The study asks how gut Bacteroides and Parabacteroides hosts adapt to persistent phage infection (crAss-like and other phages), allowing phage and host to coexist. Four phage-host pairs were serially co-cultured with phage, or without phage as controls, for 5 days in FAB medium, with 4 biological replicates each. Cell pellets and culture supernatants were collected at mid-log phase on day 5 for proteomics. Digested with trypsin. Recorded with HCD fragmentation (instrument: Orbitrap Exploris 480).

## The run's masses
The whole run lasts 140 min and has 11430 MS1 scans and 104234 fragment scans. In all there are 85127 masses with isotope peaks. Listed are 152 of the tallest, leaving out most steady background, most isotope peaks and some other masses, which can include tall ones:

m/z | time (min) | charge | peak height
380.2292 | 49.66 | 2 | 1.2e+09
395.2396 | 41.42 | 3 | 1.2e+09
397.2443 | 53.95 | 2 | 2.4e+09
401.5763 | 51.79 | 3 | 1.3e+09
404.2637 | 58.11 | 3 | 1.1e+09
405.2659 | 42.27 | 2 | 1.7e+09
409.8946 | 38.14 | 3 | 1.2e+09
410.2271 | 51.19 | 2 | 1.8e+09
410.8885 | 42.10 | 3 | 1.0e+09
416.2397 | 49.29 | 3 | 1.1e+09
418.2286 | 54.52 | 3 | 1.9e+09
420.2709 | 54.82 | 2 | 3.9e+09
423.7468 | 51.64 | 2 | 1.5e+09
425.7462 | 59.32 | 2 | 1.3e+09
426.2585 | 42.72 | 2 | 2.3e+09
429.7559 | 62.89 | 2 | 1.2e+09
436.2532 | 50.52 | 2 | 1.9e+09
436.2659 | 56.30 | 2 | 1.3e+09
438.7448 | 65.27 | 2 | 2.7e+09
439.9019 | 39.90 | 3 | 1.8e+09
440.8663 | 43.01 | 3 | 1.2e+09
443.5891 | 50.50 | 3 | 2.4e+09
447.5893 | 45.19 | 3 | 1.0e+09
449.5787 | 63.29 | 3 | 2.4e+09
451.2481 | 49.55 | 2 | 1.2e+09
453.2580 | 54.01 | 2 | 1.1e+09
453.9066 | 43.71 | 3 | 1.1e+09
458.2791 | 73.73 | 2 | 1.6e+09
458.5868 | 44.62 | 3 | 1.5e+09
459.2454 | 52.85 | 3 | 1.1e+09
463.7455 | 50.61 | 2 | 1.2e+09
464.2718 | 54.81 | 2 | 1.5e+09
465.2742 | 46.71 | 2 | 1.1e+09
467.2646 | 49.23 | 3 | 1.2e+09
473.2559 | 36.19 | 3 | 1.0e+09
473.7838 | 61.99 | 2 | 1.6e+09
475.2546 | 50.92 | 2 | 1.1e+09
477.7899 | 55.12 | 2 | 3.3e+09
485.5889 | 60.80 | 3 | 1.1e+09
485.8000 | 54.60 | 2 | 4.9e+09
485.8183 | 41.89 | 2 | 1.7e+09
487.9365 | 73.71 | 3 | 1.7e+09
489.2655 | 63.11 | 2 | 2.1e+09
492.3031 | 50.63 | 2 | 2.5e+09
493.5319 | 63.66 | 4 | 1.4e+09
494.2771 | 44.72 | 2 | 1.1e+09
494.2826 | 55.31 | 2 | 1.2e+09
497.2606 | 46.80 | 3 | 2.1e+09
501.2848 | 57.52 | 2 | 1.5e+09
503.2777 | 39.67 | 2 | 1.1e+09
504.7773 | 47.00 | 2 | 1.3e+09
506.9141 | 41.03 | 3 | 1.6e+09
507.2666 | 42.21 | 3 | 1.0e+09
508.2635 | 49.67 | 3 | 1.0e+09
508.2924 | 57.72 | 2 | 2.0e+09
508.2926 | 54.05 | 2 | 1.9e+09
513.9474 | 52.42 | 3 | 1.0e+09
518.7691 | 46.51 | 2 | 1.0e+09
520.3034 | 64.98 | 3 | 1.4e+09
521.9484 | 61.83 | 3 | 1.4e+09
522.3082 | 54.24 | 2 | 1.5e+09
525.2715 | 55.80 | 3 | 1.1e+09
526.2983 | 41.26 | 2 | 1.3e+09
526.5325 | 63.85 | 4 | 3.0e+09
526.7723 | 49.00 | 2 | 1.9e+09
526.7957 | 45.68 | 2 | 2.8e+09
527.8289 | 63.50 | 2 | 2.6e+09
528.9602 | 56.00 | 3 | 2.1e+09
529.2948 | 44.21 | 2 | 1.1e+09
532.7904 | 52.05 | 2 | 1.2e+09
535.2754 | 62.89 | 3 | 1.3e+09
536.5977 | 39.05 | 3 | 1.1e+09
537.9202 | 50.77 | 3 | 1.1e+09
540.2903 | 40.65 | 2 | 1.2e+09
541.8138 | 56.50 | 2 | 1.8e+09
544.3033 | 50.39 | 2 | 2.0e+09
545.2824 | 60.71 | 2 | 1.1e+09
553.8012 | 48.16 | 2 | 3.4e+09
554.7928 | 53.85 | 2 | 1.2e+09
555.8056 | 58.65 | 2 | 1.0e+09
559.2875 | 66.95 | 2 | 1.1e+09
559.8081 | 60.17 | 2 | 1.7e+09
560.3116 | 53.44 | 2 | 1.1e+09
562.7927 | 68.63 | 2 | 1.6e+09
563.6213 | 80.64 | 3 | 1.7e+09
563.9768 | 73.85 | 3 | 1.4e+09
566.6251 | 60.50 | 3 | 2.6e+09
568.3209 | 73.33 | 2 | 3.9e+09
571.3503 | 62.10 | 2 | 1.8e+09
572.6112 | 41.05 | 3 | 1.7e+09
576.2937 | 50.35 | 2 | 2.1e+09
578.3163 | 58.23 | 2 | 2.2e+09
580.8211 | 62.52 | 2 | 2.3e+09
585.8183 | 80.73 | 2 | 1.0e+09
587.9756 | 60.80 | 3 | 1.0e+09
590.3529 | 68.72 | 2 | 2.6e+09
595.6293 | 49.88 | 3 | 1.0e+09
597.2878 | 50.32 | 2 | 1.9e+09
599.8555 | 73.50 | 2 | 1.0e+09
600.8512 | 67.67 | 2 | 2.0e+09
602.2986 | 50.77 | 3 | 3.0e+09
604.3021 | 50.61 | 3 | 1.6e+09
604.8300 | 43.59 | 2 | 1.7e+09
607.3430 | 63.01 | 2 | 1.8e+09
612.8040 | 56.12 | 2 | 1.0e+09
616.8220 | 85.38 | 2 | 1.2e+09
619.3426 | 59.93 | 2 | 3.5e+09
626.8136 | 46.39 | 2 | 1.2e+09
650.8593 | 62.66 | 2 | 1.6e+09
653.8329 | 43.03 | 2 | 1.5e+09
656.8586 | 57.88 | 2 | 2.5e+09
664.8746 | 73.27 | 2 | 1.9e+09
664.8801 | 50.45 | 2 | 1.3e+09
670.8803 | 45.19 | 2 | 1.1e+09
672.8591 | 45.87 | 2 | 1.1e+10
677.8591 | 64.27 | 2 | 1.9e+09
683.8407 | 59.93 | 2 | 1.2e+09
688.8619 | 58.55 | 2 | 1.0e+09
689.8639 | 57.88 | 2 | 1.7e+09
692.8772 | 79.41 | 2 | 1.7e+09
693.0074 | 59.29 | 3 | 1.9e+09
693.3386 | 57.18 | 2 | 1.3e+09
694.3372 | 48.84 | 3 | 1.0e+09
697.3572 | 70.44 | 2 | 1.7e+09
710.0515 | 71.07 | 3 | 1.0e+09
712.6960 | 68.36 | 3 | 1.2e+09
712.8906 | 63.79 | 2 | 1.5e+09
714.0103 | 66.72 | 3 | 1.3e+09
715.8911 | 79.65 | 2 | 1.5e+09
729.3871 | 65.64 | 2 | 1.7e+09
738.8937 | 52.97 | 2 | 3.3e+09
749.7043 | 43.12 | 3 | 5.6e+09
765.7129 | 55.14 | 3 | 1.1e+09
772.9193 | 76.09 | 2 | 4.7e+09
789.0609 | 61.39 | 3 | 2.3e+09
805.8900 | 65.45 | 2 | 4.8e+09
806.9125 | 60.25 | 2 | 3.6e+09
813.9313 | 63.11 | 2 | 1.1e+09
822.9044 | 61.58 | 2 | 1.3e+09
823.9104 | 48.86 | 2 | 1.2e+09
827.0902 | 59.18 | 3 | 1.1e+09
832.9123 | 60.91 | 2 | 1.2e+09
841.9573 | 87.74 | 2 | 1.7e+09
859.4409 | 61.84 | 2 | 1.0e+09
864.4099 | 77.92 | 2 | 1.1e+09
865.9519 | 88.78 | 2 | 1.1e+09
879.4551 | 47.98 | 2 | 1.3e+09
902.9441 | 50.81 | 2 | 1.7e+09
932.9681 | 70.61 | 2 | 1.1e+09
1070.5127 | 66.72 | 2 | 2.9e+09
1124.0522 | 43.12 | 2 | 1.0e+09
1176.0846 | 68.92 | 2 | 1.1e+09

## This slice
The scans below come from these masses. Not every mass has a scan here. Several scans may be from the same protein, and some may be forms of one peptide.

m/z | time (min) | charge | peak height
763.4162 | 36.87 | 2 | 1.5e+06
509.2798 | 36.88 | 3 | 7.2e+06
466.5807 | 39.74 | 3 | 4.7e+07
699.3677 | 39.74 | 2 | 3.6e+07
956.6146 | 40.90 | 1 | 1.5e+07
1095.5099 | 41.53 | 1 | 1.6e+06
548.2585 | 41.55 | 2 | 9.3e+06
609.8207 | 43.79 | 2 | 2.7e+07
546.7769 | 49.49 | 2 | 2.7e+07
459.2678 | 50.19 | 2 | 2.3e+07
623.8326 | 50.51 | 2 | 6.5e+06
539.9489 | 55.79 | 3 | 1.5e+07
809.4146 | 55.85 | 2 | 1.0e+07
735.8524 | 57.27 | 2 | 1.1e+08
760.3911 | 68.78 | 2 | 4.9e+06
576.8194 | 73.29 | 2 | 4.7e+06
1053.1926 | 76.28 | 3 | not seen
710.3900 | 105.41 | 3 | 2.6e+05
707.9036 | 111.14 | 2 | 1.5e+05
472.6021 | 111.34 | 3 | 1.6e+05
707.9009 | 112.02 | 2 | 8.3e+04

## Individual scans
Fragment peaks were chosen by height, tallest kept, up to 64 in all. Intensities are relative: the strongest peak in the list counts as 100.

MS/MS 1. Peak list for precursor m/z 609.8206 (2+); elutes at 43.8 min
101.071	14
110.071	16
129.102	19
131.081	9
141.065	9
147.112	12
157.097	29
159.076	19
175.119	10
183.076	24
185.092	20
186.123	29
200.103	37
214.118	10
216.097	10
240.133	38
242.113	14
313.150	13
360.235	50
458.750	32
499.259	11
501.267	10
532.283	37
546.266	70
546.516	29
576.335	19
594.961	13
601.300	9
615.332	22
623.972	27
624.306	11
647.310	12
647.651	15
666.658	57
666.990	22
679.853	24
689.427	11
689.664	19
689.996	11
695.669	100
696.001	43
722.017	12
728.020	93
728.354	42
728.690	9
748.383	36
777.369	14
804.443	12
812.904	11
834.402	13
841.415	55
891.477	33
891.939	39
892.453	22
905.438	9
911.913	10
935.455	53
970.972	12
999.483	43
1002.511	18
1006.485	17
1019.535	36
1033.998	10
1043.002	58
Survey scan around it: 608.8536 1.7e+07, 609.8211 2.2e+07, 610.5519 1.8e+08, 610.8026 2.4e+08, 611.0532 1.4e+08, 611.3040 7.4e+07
Assignment: AQQSDLGSTLAK
Confidence: 90%
From: TonB-dependent receptor (DWX27_11325, A0AAQ0LNQ0, Bacteroides intestinalis)
Ion assignments: 147.112 y1 +K | 576.335 y6 | 804.443 y8 +DL | 891.477 y9 +S | 1019.535 y10 +Q | 200.103 b2 +AQ | 129.102 y1-H2O | 1002.511 y10-NH3 | 501.267 y10-H2O++ | 183.076 b2-NH3 | 601.300 parent-NH3++ | 101.071 imm(Q)

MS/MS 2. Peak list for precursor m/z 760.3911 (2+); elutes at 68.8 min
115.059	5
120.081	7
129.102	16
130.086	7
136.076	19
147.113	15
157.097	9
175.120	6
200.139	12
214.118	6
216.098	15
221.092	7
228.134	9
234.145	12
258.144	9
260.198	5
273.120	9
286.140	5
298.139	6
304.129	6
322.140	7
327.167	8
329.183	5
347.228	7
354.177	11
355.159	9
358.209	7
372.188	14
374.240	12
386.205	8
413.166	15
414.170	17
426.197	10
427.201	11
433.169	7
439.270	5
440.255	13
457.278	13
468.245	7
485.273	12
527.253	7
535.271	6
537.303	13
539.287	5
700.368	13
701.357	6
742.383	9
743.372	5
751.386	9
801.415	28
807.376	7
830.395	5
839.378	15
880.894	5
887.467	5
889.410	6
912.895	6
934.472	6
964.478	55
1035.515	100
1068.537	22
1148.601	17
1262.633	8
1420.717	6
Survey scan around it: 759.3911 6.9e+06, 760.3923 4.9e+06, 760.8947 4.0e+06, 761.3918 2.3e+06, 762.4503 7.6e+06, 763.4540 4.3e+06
Assignment: VGTNIAYTYYNIK
Confidence: 99%
From: TonB-dependent receptor (DWX27_11325, A0AAQ0LNQ0, Bacteroides intestinalis)
Ion assignments: 147.113 y1 +K | 260.198 y2 +I | 374.240 y3 +N | 537.303 y4 +Y | 700.368 y5 +Y | 801.415 y6 +T | 964.478 y7 +Y | 1035.515 y8 +A | 1148.601 y9 +I | 1262.633 y10 +N | 1420.717 y12 +GT | 157.097 b2 +VG | 258.144 b3 +T | 372.188 b4 +N | 485.273 b5 +I | 130.086 y1-NH3 | 354.177 b4-H2O | 355.159 b4-NH3 | 468.245 b5-NH3 | 539.287 b6-NH3 | 701.357 b7-H2O | 129.102 a2 | 457.278 a5 | 751.386 parent-H2O++ | 200.139 internal NI-CO | 216.098 internal TN | 228.134 internal NI | 273.120 internal GTN | 329.183 internal TNI | 386.205 internal GTNI | 136.076 imm(Y)

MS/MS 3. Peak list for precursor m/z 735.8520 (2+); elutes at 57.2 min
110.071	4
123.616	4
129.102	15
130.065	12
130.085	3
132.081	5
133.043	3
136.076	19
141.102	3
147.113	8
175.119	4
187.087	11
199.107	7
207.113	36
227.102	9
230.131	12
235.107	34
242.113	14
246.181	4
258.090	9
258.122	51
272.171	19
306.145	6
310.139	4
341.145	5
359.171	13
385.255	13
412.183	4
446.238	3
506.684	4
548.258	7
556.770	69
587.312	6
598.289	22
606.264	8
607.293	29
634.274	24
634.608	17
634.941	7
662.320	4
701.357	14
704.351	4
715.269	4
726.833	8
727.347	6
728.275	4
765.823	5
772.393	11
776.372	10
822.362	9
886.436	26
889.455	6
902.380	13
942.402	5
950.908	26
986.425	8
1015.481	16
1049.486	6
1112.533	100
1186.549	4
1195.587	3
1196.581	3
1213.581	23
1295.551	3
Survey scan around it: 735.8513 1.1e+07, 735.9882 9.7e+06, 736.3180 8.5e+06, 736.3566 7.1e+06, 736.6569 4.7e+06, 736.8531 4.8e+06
Assignment: AWTPENANSDIPR
Confidence: 99%
From: TonB-dependent receptor (DWX27_11325, A0AAQ0LNQ0, Bacteroides intestinalis)
Ion assignments: 175.119 y1 +R | 272.171 y2 +P | 385.255 y3 +I | 587.312 y5 +SD | 701.357 y6 +N | 772.393 y7 +A | 886.436 y8 +N | 1015.481 y9 +E | 1112.533 y10 +P | 556.770 y10++ | 1213.581 y11 +T | 607.293 y11++ | 258.122 b2 +AW | 359.171 b3 +T | 548.258 y10-NH3++ | 598.289 y11-H2O++ | 230.131 a2 | 199.107 internal TP | 227.102 internal PE | 341.145 internal PEN | 412.183 internal PENA
Apparently also in the isolation window: AYAPC[+57.0215]IDNDHC[+57.0215]LGIC[+57.0215]GNQK/3 at m/z 735.99, with 147.113 y1 | 235.107 b2 | 306.145 b3 | 446.238 y4 | 606.264 y5 | 776.372 y7 | 889.455 y8 | 1049.486 y9 | 1186.549 y10

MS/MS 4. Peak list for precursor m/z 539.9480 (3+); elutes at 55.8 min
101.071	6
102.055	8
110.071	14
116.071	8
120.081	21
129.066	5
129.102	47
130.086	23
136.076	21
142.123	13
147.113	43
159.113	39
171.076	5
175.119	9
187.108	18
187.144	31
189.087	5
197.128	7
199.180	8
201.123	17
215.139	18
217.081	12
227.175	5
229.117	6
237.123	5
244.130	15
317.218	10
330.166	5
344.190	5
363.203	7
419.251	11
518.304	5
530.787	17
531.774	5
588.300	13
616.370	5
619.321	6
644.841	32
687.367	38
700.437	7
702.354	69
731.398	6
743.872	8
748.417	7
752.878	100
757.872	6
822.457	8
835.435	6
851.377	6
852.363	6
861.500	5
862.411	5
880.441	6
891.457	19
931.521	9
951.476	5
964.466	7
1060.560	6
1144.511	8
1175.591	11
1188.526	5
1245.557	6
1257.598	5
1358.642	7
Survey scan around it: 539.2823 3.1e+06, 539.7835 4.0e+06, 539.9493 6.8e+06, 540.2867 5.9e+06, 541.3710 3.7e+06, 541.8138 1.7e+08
Assignment: ITDLDETVREEGIK
Confidence: 99%
From: TonB-dependent receptor (DWX27_11325, A0AAQ0LNQ0, Bacteroides intestinalis)
Ion assignments: 147.113 y1 +K | 317.218 y3 +GI | 159.113 y3++ | 731.398 y6 +REE | 931.521 y8 +TV | 1060.560 y9 +E | 530.787 y9++ | 1175.591 y10 +D | 588.300 y10++ | 644.841 y11++ +L | 702.354 y12++ +D | 752.878 y13++ +T | 215.139 b2 +IT | 330.166 b3 +D | 1358.642 b12 | 129.102 y1-H2O | 130.086 y1-NH3 | 743.872 y13-H2O++ | 197.128 b2-H2O | 187.144 a2 | 189.087 internal TD-CO | 201.123 internal TV | 217.081 internal TD | 229.117 internal DL | 102.055 imm(E)

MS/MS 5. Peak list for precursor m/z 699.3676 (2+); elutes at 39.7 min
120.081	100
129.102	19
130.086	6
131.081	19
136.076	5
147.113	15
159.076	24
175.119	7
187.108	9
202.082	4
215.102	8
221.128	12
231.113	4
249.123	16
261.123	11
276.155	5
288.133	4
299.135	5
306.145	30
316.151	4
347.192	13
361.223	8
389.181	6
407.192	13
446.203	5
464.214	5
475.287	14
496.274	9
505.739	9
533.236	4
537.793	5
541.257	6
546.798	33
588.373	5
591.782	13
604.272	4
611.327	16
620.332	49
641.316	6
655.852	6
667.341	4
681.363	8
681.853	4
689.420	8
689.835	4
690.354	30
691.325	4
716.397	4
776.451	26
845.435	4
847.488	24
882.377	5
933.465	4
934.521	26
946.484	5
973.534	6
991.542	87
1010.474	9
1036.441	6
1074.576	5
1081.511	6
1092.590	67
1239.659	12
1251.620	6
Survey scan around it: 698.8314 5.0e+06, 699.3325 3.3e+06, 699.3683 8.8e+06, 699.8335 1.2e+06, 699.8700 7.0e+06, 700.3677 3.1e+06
Assignment: SAFTGSASTIKAEK
Confidence: 99%
From: TonB-dependent receptor (DWX27_11325, A0AAQ0LNQ0, Bacteroides intestinalis)
Ion assignments: 147.113 y1 +K | 276.155 y2 +E | 347.192 y3 +A | 475.287 y4 +K | 588.373 y5 +I | 689.420 y6 +T | 776.451 y7 +S | 847.488 y8 +A | 934.521 y9 +S | 991.542 y10 +G | 496.274 y10++ | 1092.590 y11 +T | 546.798 y11++ | 1239.659 y12 +F | 620.332 y12++ | 655.852 y13++ +A | 159.076 b2 +SA | 306.145 b3 +F | 407.192 b4 +T | 464.214 b5 +G | 1251.620 b13 | 129.102 y1-H2O | 130.086 y1-NH3 | 973.534 y10-H2O | 1074.576 y11-H2O | 537.793 y11-H2O++ | 611.327 y12-H2O++ | 288.133 b3-H2O | 389.181 b4-H2O | 446.203 b5-H2O | 533.236 b6-H2O | 604.272 b7-H2O | 131.081 a2 | 221.128 internal FT-CO | 231.113 internal FT-H2O | 249.123 internal FT | 120.081 imm(F)

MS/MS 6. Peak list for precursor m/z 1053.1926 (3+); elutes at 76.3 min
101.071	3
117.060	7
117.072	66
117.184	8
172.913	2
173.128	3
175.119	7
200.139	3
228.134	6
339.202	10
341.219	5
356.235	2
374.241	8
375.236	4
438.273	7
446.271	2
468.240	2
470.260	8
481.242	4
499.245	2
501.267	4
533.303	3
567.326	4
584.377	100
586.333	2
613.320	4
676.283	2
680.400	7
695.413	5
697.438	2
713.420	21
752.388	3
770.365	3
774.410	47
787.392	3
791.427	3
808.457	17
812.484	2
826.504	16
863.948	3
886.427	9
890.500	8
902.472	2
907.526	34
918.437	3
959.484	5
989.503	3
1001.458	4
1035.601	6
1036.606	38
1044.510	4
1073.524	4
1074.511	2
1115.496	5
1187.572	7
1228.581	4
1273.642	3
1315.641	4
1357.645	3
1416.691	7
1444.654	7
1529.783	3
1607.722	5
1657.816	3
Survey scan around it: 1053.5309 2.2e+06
Assignment: TVSNVTNAMAGQVAGVQITQNNGQPGSSASIR
Confidence: 99%
From: TonB-dependent receptor (DWX27_11325, A0AAQ0LNQ0, Bacteroides intestinalis)
Ion assignments: 175.119 y1 +R | 375.236 y3 +SI | 446.271 y4 +A | 533.303 y5 +S | 774.410 y8 +PGS | 902.472 y9 +Q | 959.484 y10 +G | 1073.524 y11 +N | 1187.572 y12 +N | 1315.641 y13 +Q | 1416.691 y14 +T | 1529.783 y15 +I | 1657.816 y16 +Q | 501.267 b5 | 787.392 b8 +TNA | 918.437 b9 +M | 1273.642 b13 | 770.365 b8-NH3 | 173.128 a2 | 101.071 imm(Q)

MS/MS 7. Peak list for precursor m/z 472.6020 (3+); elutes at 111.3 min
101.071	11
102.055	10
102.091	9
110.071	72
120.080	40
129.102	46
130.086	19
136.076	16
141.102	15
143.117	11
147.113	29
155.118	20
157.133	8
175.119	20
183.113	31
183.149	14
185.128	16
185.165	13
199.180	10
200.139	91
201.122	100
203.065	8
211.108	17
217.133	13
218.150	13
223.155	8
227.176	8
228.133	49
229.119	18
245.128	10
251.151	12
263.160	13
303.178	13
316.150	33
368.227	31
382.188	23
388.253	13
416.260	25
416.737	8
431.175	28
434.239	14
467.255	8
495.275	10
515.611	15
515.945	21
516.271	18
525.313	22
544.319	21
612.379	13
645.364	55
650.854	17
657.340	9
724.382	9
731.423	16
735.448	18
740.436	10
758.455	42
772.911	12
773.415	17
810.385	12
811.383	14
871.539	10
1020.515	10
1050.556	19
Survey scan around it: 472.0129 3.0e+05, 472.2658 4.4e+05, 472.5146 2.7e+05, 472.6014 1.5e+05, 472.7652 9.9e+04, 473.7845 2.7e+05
Assignment: DLSDIILTQLQR at M+1
Confidence: 50%
Alternative assignments: DLSDILLTQLQR at M+1 (confidence 50%)
The sequence fits with Ile and with Leu.
From: Xanthan lyase (xly_1, A0A6N2STK4, Bacteroides intestinalis)
Ion assignments (best match): 175.119 y1 +R | 303.178 y2 +Q | 416.260 y3 +L | 544.319 y4 +Q | 645.364 y5 +T | 758.455 y6 +L | 871.539 y7 +I | 229.119 b2 +DL | 316.150 b3 +S | 431.175 b4 +D | 657.340 b6 +II | 740.436 y6-H2O | 211.108 b2-H2O | 201.122 a2 | 101.071 imm(Q)

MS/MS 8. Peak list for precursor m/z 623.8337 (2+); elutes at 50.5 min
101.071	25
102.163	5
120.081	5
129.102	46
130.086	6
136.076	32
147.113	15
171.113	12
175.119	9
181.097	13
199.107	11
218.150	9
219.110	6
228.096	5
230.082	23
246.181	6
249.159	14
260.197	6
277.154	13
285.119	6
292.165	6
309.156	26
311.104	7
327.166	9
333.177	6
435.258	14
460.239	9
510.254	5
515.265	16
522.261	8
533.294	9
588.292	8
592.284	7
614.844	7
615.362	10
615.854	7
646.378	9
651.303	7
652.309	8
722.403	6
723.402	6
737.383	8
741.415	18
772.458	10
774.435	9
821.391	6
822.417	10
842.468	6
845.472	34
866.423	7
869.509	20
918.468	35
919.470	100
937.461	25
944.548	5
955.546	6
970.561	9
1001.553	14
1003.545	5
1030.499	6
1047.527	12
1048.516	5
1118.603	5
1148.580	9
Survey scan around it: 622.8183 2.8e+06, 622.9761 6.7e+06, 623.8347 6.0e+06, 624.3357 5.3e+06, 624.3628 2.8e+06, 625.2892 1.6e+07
Assignment: GSTGVAQITVDAK
Confidence: 99%
From: TonB-dependent receptor (DWX27_11325, A0AAQ0LNQ0, Bacteroides intestinalis)
Ion assignments: 147.113 y1 +K | 218.150 y2 +A | 333.177 y3 +D | 533.294 y5 +TV | 646.378 y6 +I | 774.435 y7 +Q | 845.472 y8 +A | 944.548 y9 +V | 1001.553 y10 +G | 129.102 y1-H2O | 130.086 y1-NH3 | 228.096 b3-H2O | 285.119 b4-H2O | 101.071 imm(Q)
Apparently also in the isolation window: YM[+15.9949]AEGAVEYAK/2 at m/z 624.28, with 311.104 b2 | 510.254 y4 | 737.383 y7 | 866.423 y8 | 937.461 y9

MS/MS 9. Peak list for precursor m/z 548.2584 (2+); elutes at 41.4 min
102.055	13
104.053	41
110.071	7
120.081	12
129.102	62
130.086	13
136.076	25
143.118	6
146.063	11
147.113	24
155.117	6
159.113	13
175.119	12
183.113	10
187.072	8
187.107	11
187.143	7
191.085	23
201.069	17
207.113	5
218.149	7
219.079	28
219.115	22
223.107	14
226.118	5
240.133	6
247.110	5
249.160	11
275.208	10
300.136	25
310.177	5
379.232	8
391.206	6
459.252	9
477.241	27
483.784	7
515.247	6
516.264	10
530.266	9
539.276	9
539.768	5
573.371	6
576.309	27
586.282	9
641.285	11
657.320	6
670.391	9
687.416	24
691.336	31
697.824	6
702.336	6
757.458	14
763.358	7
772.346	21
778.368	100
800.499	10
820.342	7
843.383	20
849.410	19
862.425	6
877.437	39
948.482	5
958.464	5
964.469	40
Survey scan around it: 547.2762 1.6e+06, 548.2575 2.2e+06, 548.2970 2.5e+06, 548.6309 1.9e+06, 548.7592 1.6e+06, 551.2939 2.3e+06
Assignment: MSVSDVSSQR
Confidence: 99%
From: TonB-dependent receptor (DWX27_11325, A0AAQ0LNQ0, Bacteroides intestinalis)
Ion assignments: 175.119 y1 +R | 477.241 y4 +SSQ | 576.309 y5 +V | 691.336 y6 +D | 778.368 y7 +S | 877.437 y8 +V | 964.469 y9 +S | 219.079 b2 +MS | 201.069 b2-H2O | 300.136 b3-H2O | 191.085 a2 | 159.113 internal SV-CO | 187.107 internal SV | 104.053 imm(M)

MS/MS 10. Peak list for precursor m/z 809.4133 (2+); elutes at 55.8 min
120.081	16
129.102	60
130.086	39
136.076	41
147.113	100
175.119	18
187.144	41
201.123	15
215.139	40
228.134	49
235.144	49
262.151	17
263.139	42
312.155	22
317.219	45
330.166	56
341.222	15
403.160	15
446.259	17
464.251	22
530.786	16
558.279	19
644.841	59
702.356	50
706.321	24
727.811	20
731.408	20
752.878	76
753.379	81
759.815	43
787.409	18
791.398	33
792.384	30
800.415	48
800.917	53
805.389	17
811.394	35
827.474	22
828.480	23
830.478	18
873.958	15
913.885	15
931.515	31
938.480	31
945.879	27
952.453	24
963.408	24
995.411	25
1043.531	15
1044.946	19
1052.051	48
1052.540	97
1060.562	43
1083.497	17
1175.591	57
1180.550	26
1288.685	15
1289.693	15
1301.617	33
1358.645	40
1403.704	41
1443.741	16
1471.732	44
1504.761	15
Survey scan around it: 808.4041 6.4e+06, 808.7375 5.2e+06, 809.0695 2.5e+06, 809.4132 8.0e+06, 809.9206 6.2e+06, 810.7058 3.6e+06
The same neutral mass as scan 4, in a different charge state and at about the same time. Shared peaks include that scan's y6, y8, y9, y9++, y10, y11++, y12++ and y13++.
Assignment: ITDLDETVREEGIK
Confidence: 90%
From: TonB-dependent receptor (DWX27_11325, A0AAQ0LNQ0, Bacteroides intestinalis)
Ion assignments: 147.113 y1 +K | 317.219 y3 +GI | 446.259 y4 +E | 731.408 y6 +RE | 830.478 y7 +V | 931.515 y8 +T | 1060.562 y9 +E | 530.786 y9++ | 1175.591 y10 +D | 1288.685 y11 +L | 644.841 y11++ | 1403.704 y12 +D | 702.356 y12++ | 1504.761 y13 +T | 752.878 y13++ | 215.139 b2 +IT | 330.166 b3 +D | 558.279 b5 +LD | 1043.531 b9 | 1301.617 b11 +EE | 1358.645 b12 +G | 1471.732 b13 +I | 129.102 y1-H2O | 130.086 y1-NH3 | 312.155 b3-H2O | 187.144 a2 | 1443.741 a13 | 800.415 parent-H2O++ | 201.123 internal TV | 753.379 y13++ isotope | 800.917 parent-H2O++ isotope | 1289.693 y11 isotope

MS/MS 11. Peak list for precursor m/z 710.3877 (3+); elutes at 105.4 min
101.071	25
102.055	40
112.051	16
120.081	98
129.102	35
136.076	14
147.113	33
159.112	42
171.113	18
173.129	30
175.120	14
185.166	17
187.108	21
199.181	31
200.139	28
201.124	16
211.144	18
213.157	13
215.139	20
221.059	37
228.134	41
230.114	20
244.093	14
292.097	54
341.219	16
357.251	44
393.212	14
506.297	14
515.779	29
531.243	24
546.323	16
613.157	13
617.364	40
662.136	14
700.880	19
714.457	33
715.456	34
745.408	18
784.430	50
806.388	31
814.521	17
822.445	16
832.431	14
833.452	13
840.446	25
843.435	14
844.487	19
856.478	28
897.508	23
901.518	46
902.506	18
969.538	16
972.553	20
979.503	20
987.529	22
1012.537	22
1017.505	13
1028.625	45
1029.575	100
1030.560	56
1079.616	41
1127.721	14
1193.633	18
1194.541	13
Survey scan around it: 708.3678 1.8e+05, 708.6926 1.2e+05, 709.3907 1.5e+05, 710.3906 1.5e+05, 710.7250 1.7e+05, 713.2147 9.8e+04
Assignment: SVQDTPIVFIGAGNLATNLAK
Confidence: 90%
From: Glutamyl-tRNA reductase (BILFYP9_01522, A0A6N2TCE6, Bacteroides intestinalis)
Ion assignments: 147.113 y1 +K | 546.323 y5 | 617.364 y6 +A | 844.487 y8 +NL | 901.518 y9 +G | 972.553 y10 +A | 1029.575 y11 +G | 187.108 b2 +SV | 531.243 b5 +QDT | 840.446 b8 +PIV | 987.529 b9 +F | 129.102 y1-H2O | 200.139 y2-H2O | 201.124 y2-NH3 | 1012.537 y11-NH3 | 822.445 b8-H2O | 159.112 a2 | 101.071 imm(Q) | 120.081 imm(F)

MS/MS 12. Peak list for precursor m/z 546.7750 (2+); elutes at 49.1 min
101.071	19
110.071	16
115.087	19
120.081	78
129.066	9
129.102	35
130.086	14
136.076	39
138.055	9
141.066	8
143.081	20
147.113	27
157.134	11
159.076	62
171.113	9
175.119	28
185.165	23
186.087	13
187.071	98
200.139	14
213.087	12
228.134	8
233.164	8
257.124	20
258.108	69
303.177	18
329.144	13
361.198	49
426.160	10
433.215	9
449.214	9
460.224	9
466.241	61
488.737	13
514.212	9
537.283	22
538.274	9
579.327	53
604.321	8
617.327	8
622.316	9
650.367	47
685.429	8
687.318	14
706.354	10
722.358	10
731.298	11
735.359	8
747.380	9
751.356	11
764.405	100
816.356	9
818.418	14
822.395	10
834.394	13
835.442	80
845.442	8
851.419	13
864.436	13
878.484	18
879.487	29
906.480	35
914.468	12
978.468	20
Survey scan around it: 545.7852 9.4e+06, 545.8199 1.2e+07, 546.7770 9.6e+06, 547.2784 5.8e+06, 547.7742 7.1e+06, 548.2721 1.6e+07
Assignment: DAAANAIYGAR
Confidence: 99%
From: TonB-dependent receptor (DWX27_11325, A0AAQ0LNQ0, Bacteroides intestinalis)
Ion assignments: 175.119 y1 +R | 303.177 y3 +GA | 466.241 y4 +Y | 579.327 y5 +I | 650.367 y6 +A | 764.405 y7 +N | 835.442 y8 +A | 906.480 y9 +A | 187.071 b2 +DA | 258.108 b3 +A | 329.144 b4 +A | 449.214 y4-NH3 | 747.380 y7-NH3 | 818.418 y8-NH3 | 426.160 b5-NH3 | 159.076 a2 | 101.071 internal GA-CO | 115.087 internal AA-CO | 129.066 internal GA | 143.081 internal AA | 186.087 internal AN | 257.124 internal AAN | 136.076 imm(Y)

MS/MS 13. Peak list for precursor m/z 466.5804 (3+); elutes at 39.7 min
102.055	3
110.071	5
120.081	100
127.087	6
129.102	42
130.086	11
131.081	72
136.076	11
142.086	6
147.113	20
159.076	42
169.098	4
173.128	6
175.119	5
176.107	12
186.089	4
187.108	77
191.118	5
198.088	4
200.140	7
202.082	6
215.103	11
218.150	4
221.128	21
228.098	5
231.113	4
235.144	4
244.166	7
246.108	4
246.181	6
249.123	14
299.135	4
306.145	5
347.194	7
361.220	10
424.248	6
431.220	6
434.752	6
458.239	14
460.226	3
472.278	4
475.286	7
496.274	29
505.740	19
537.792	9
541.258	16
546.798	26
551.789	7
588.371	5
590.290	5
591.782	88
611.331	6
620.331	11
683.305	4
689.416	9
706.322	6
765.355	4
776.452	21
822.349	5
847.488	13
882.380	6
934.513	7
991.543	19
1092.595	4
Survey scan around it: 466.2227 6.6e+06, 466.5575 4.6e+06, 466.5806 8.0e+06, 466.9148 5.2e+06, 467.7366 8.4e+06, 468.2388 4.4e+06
The same neutral mass as scan 5, in a different charge state and at about the same time. The peaks in common include that scan's y7, y8, y9, y10, y10++, y11, y11++ and y12++.
Assignment: SAFTGSASTIKAEK
Confidence: 98%
From: TonB-dependent receptor (DWX27_11325, A0AAQ0LNQ0, Bacteroides intestinalis)
Ion assignments: 147.113 y1 +K | 347.194 y3 +AE | 475.286 y4 +K | 588.371 y5 +I | 689.416 y6 +T | 776.452 y7 +S | 847.488 y8 +A | 424.248 y8++ | 934.513 y9 +S | 991.543 y10 +G | 496.274 y10++ | 1092.595 y11 +T | 546.798 y11++ | 620.331 y12++ +F | 159.076 b2 +SA | 306.145 b3 +F | 129.102 y1-H2O | 130.086 y1-NH3 | 537.792 y11-H2O++ | 611.331 y12-H2O++ | 131.081 a2 | 200.140 internal KA | 221.128 internal FT-CO | 228.098 internal TGS-H2O | 231.113 internal FT-H2O | 246.108 internal TGS | 249.123 internal FT | 102.055 imm(E) | 120.081 imm(F)

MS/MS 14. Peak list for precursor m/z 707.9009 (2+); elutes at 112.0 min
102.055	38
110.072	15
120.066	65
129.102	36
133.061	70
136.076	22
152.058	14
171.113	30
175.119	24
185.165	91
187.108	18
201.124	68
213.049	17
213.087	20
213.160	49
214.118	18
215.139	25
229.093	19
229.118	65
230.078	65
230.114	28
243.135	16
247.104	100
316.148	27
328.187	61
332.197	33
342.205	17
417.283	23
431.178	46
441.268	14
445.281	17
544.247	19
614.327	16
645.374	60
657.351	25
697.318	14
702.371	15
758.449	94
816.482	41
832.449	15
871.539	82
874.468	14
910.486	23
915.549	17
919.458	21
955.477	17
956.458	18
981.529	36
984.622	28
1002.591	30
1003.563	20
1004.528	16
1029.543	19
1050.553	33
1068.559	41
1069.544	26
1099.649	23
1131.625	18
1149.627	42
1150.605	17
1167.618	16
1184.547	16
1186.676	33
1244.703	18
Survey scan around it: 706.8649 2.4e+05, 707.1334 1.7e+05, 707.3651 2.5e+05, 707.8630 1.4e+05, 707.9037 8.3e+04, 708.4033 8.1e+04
Assignment: DLSDIILTQLQR
Confidence: 50%
Alternative assignments: DLSDILLTQLQR (confidence 50%)
The sequence fits with Ile and with Leu.
From: Xanthan lyase (xly_1, A0A6N2STK4, Bacteroides intestinalis)
Ion assignments (best match): 175.119 y1 +R | 645.374 y5 | 758.449 y6 +L | 871.539 y7 +I | 984.622 y8 +I | 1099.649 y9 +D | 1186.676 y10 +S | 229.118 b2 +DL | 316.148 b3 +S | 431.178 b4 +D | 657.351 b6 +II | 981.529 b9-H2O | 201.124 a2 | 342.205 internal DII

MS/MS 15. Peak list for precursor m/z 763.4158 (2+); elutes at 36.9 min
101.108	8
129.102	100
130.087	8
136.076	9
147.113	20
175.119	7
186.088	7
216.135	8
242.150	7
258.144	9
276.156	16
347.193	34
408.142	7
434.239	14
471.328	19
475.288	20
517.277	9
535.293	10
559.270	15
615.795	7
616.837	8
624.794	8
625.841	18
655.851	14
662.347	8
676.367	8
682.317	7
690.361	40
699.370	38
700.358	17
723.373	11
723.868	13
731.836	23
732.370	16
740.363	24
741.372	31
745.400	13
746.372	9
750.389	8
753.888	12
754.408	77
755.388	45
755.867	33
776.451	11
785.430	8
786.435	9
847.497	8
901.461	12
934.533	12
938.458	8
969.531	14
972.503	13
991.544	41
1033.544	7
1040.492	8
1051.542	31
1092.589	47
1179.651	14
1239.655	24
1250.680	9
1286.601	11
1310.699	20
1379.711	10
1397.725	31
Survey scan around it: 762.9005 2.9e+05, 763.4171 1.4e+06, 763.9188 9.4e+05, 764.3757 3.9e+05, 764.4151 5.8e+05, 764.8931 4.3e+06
Relative to scan 5, this peptide measures about 128.10 Da heavier. Recurring here: scan 5's y4, y7, y8, y9, y10, y11, y12 and y13++. Moved by the same mass: that scan's b3 to 434.239 (b4 here), b4 to 535.293 (b5 here), b13 to 1379.711 (b14 here).
Assignment: KSAFTGSASTIKAEK
Confidence: 99%
From: TonB-dependent receptor (DWX27_11325, A0AAQ0LNQ0, Bacteroides intestinalis)
Ion assignments: 147.113 y1 +K | 276.156 y2 +E | 347.193 y3 +A | 475.288 y4 +K | 776.451 y7 +STI | 847.497 y8 +A | 934.533 y9 +S | 991.544 y10 +G | 1092.589 y11 +T | 1239.655 y12 +F | 1310.699 y13 +A | 655.851 y13++ | 1397.725 y14 +S | 699.370 y14++ | 216.135 b2 +KS | 434.239 b4 +AF | 535.293 b5 +T | 750.389 b8 +GSA | 938.458 b10 +ST | 1051.542 b11 +I | 1179.651 b12 +K | 1250.680 b13 +A | 625.841 b13++ | 1379.711 b14 +E | 690.361 b14++ | 129.102 y1-H2O | 130.087 y1-NH3 | 258.144 y2-H2O | 517.277 b5-H2O | 732.370 b8-H2O | 1033.544 b11-H2O | 616.837 b13-H2O++ | 101.108 a1 | 754.408 parent-H2O++
Apparently also in the isolation window: YDEM[+15.9949]ADEADPVKK/2 at m/z 763.84, with 408.142 b3 | 471.328 y4 | 786.435 y7 | 901.461 y8 | 972.503 y9

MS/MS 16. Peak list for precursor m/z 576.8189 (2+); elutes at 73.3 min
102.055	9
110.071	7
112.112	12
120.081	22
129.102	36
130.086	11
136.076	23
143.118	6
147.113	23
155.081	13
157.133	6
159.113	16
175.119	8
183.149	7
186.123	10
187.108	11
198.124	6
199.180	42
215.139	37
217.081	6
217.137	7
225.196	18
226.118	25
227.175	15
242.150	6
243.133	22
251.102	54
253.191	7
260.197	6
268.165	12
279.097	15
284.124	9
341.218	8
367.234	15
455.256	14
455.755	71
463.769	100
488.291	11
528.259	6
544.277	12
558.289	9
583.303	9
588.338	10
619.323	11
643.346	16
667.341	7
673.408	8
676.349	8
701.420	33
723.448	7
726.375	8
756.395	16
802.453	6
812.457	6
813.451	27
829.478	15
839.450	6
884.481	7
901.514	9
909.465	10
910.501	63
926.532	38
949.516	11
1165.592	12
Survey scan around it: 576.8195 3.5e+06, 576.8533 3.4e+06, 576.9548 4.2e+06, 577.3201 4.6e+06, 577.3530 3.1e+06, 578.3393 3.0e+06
Assignment: IEPGIVYSFK
Confidence: 90%
Alternative assignments: IEPGLVYSFK (confidence 10%)
The sequence fits with Ile and with Leu.
From: Xanthan lyase (xly_1, A0A6N2STK4, Bacteroides intestinalis)
Ion assignments (best match): 147.113 y1 +K | 544.277 y4 +YSF | 643.346 y5 +V | 813.451 y7 +GI | 910.501 y8 +P | 455.755 y8++ | 243.133 b2 +IE | 129.102 y1-H2O | 130.086 y1-NH3 | 215.139 a2 | 268.165 internal PGI | 284.124 internal EPG | 367.234 internal PGIV | 102.055 imm(E) | 120.081 imm(F) | 136.076 imm(Y)
Apparently also in the isolation window: DYVSVSEFEGKPMLK/3 at m/z 576.96, with 260.197 y2 | 279.097 b2 | 488.291 y4 | 673.408 y6 | 802.453 y7 | 949.516 y8 | 1165.592 y10

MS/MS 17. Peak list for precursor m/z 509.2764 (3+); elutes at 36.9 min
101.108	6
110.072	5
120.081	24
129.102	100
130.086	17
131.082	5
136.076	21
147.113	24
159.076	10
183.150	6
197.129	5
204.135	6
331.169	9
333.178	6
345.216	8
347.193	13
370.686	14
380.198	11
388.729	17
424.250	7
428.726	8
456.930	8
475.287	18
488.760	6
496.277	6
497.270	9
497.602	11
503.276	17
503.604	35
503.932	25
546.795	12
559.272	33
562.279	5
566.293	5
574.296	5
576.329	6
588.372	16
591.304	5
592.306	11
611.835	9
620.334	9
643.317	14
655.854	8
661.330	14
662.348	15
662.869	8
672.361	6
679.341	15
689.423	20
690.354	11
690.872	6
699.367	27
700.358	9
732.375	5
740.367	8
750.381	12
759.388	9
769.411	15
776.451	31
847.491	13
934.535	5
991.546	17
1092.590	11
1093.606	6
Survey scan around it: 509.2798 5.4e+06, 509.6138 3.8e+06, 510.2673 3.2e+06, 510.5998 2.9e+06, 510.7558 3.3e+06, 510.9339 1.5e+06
The same neutral mass as scan 15, in a different charge state and at about the same time. The peaks in common include scan 15's y4, y7, y8, y9, y10, y11, y13++ and y14++.
Assignment: KSAFTGSASTIKAEK
Confidence: 90%
From: TonB-dependent receptor (DWX27_11325, A0AAQ0LNQ0, Bacteroides intestinalis)
Ion assignments: 147.113 y1 +K | 347.193 y3 +AE | 475.287 y4 +K | 588.372 y5 +I | 689.423 y6 +T | 345.216 y6++ | 776.451 y7 +S | 388.729 y7++ | 847.491 y8 +A | 424.250 y8++ | 934.535 y9 +S | 991.546 y10 +G | 496.277 y10++ | 1092.590 y11 +T | 546.795 y11++ | 620.334 y12++ +F | 655.854 y13++ +A | 699.367 y14++ +S | 592.306 b6 | 679.341 b7 +S | 750.381 b8 +A | 690.354 b14++ | 129.102 y1-H2O | 130.086 y1-NH3 | 574.296 b6-H2O | 661.330 b7-H2O | 331.169 b7-H2O++ | 732.375 b8-H2O | 101.108 a1 | 503.276 parent-H2O+++ | 503.604 parent-NH3+++ | 131.082 internal SA-CO | 159.076 internal SA | 120.081 imm(F)
Apparently also in the isolation window: KGPNHGPAPIPEEGK/3 at m/z 509.94, with 204.135 y2 | 333.178 y3 | 559.272 y5 | 591.304 b6 | 672.361 y6 | 759.388 b8 | 769.411 y7

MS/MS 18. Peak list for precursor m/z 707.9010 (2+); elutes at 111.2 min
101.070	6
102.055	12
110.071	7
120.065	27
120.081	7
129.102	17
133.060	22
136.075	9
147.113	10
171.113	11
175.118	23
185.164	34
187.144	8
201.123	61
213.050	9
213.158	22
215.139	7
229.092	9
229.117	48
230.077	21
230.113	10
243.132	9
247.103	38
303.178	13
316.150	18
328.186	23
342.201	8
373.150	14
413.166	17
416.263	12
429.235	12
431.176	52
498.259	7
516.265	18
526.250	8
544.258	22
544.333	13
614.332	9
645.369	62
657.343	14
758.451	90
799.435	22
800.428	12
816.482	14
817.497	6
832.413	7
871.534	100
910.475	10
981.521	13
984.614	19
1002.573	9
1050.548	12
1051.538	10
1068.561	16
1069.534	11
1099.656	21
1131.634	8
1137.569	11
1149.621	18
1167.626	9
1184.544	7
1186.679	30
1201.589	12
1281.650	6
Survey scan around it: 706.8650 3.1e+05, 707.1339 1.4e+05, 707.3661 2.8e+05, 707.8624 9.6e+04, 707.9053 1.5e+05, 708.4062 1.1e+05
Assignment: DLSDIILTQLQR
Confidence: 50%
Alternative assignments: DLSDILLTQLQR (confidence 50%)
The sequence fits with Ile and with Leu.
From: Xanthan lyase (xly_1, A0A6N2STK4, Bacteroides intestinalis)
Ion assignments (best match): 175.118 y1 +R | 303.178 y2 +Q | 416.263 y3 +L | 645.369 y5 +TQ | 758.451 y6 +L | 871.534 y7 +I | 984.614 y8 +I | 1099.656 y9 +D | 1186.679 y10 +S | 229.117 b2 +DL | 316.150 b3 +S | 431.176 b4 +D | 544.258 b5 +I | 657.343 b6 +I | 413.166 b4-H2O | 526.250 b5-H2O | 981.521 b9-H2O | 201.123 a2 | 516.265 a5 | 187.144 internal LT-CO | 215.139 internal LT | 230.113 internal TQ | 342.201 internal DII | 429.235 internal LSDI | 101.070 imm(Q)

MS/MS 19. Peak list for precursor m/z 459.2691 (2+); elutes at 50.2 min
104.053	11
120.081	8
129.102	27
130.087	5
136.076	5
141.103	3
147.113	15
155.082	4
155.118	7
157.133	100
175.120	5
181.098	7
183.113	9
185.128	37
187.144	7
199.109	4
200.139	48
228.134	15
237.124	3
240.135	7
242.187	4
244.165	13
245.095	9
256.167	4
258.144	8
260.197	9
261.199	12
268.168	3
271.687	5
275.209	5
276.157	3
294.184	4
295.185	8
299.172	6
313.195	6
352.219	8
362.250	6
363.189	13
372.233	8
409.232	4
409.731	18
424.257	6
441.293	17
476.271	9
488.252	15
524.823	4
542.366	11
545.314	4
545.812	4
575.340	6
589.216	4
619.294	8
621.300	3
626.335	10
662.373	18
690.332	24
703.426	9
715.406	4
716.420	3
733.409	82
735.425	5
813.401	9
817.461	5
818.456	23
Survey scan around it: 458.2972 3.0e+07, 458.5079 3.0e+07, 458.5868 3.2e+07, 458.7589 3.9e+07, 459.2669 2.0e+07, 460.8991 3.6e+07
Assignment: AIASVLSEK
Confidence: 99%
From: Glutamyl-tRNA reductase (BILFYP9_01522, A0A6N2TCE6, Bacteroides intestinalis)
Ion assignments: 147.113 y1 +K | 276.157 y2 +E | 363.189 y3 +S | 476.271 y4 +L | 575.340 y5 +V | 662.373 y6 +S | 733.409 y7 +A | 185.128 b2 +AI | 256.167 b3 +A | 129.102 y1-H2O | 130.087 y1-NH3 | 258.144 y2-H2O | 715.406 y7-H2O | 424.257 b5-H2O | 157.133 a2
Apparently also in the isolation window: NLAMPM[+15.9949]PK/2 at m/z 459.23, with 228.134 b2 | 244.165 y2 | 299.172 b3 | 488.252 y4 | 619.294 y5 | 690.332 y6

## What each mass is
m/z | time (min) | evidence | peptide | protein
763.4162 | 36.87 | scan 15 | KSAFTGSASTIKAEK | TonB-dependent receptor (A0AAQ0LNQ0)
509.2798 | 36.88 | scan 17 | KSAFTGSASTIKAEK | TonB-dependent receptor (A0AAQ0LNQ0)
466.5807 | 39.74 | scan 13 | SAFTGSASTIKAEK | TonB-dependent receptor (A0AAQ0LNQ0)
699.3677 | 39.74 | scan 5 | SAFTGSASTIKAEK | TonB-dependent receptor (A0AAQ0LNQ0)
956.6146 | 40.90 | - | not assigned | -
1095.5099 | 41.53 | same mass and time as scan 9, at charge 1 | MSVSDVSSQR | TonB-dependent receptor (A0AAQ0LNQ0)
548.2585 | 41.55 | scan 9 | MSVSDVSSQR | TonB-dependent receptor (A0AAQ0LNQ0)
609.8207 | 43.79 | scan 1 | AQQSDLGSTLAK | TonB-dependent receptor (A0AAQ0LNQ0)
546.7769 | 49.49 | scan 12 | DAAANAIYGAR | TonB-dependent receptor (A0AAQ0LNQ0)
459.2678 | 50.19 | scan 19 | AIASVLSEK | Glutamyl-tRNA reductase (A0A6N2TCE6)
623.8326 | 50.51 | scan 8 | GSTGVAQITVDAK | TonB-dependent receptor (A0AAQ0LNQ0)
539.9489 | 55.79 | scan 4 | ITDLDETVREEGIK | TonB-dependent receptor (A0AAQ0LNQ0)
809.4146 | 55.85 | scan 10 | ITDLDETVREEGIK | TonB-dependent receptor (A0AAQ0LNQ0)
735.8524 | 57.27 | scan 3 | AWTPENANSDIPR | TonB-dependent receptor (A0AAQ0LNQ0)
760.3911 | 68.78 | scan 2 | VGTNIAYTYYNIK | TonB-dependent receptor (A0AAQ0LNQ0)
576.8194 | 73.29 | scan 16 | IEPGIVYSFK | Xanthan lyase (A0A6N2STK4)
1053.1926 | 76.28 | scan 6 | TVSNVTNAMAGQVAGVQITQNNGQPGSSASIR | TonB-dependent receptor (A0AAQ0LNQ0)
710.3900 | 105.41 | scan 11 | SVQDTPIVFIGAGNLATNLAK | Glutamyl-tRNA reductase (A0A6N2TCE6)
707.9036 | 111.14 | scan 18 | DLSDIILTQLQR (I or L uncertain) | Xanthan lyase (A0A6N2STK4)
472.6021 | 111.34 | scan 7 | DLSDIILTQLQR at M+1 (I or L uncertain) | Xanthan lyase (A0A6N2STK4)
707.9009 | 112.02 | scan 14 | DLSDIILTQLQR (I or L uncertain) | Xanthan lyase (A0A6N2STK4)

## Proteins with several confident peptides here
- Scans 1, 2, 3, 4, 5, 6, 8, 9, 10, 12, 13, 15 and 17: 10 peptides of TonB-dependent receptor (DWX27_11325, A0AAQ0LNQ0, Bacteroides intestinalis). These scans cover residues 36-50, 55-86, 128-138, 151-163, 325-337, 744-757, 807-818 and 872-894 of its 981 residues.
- Scans 7, 14, 16 and 18: 2 peptides of Xanthan lyase (xly_1, A0A6N2STK4, Bacteroides intestinalis). These scans cover residues 502-513 and 656-665 of its 975 residues.
- Scans 11 and 19: 2 peptides of Glutamyl-tRNA reductase (BILFYP9_01522, A0A6N2TCE6, Bacteroides intestinalis). These scans cover residues 4-24 and 150-158 of its 264 residues.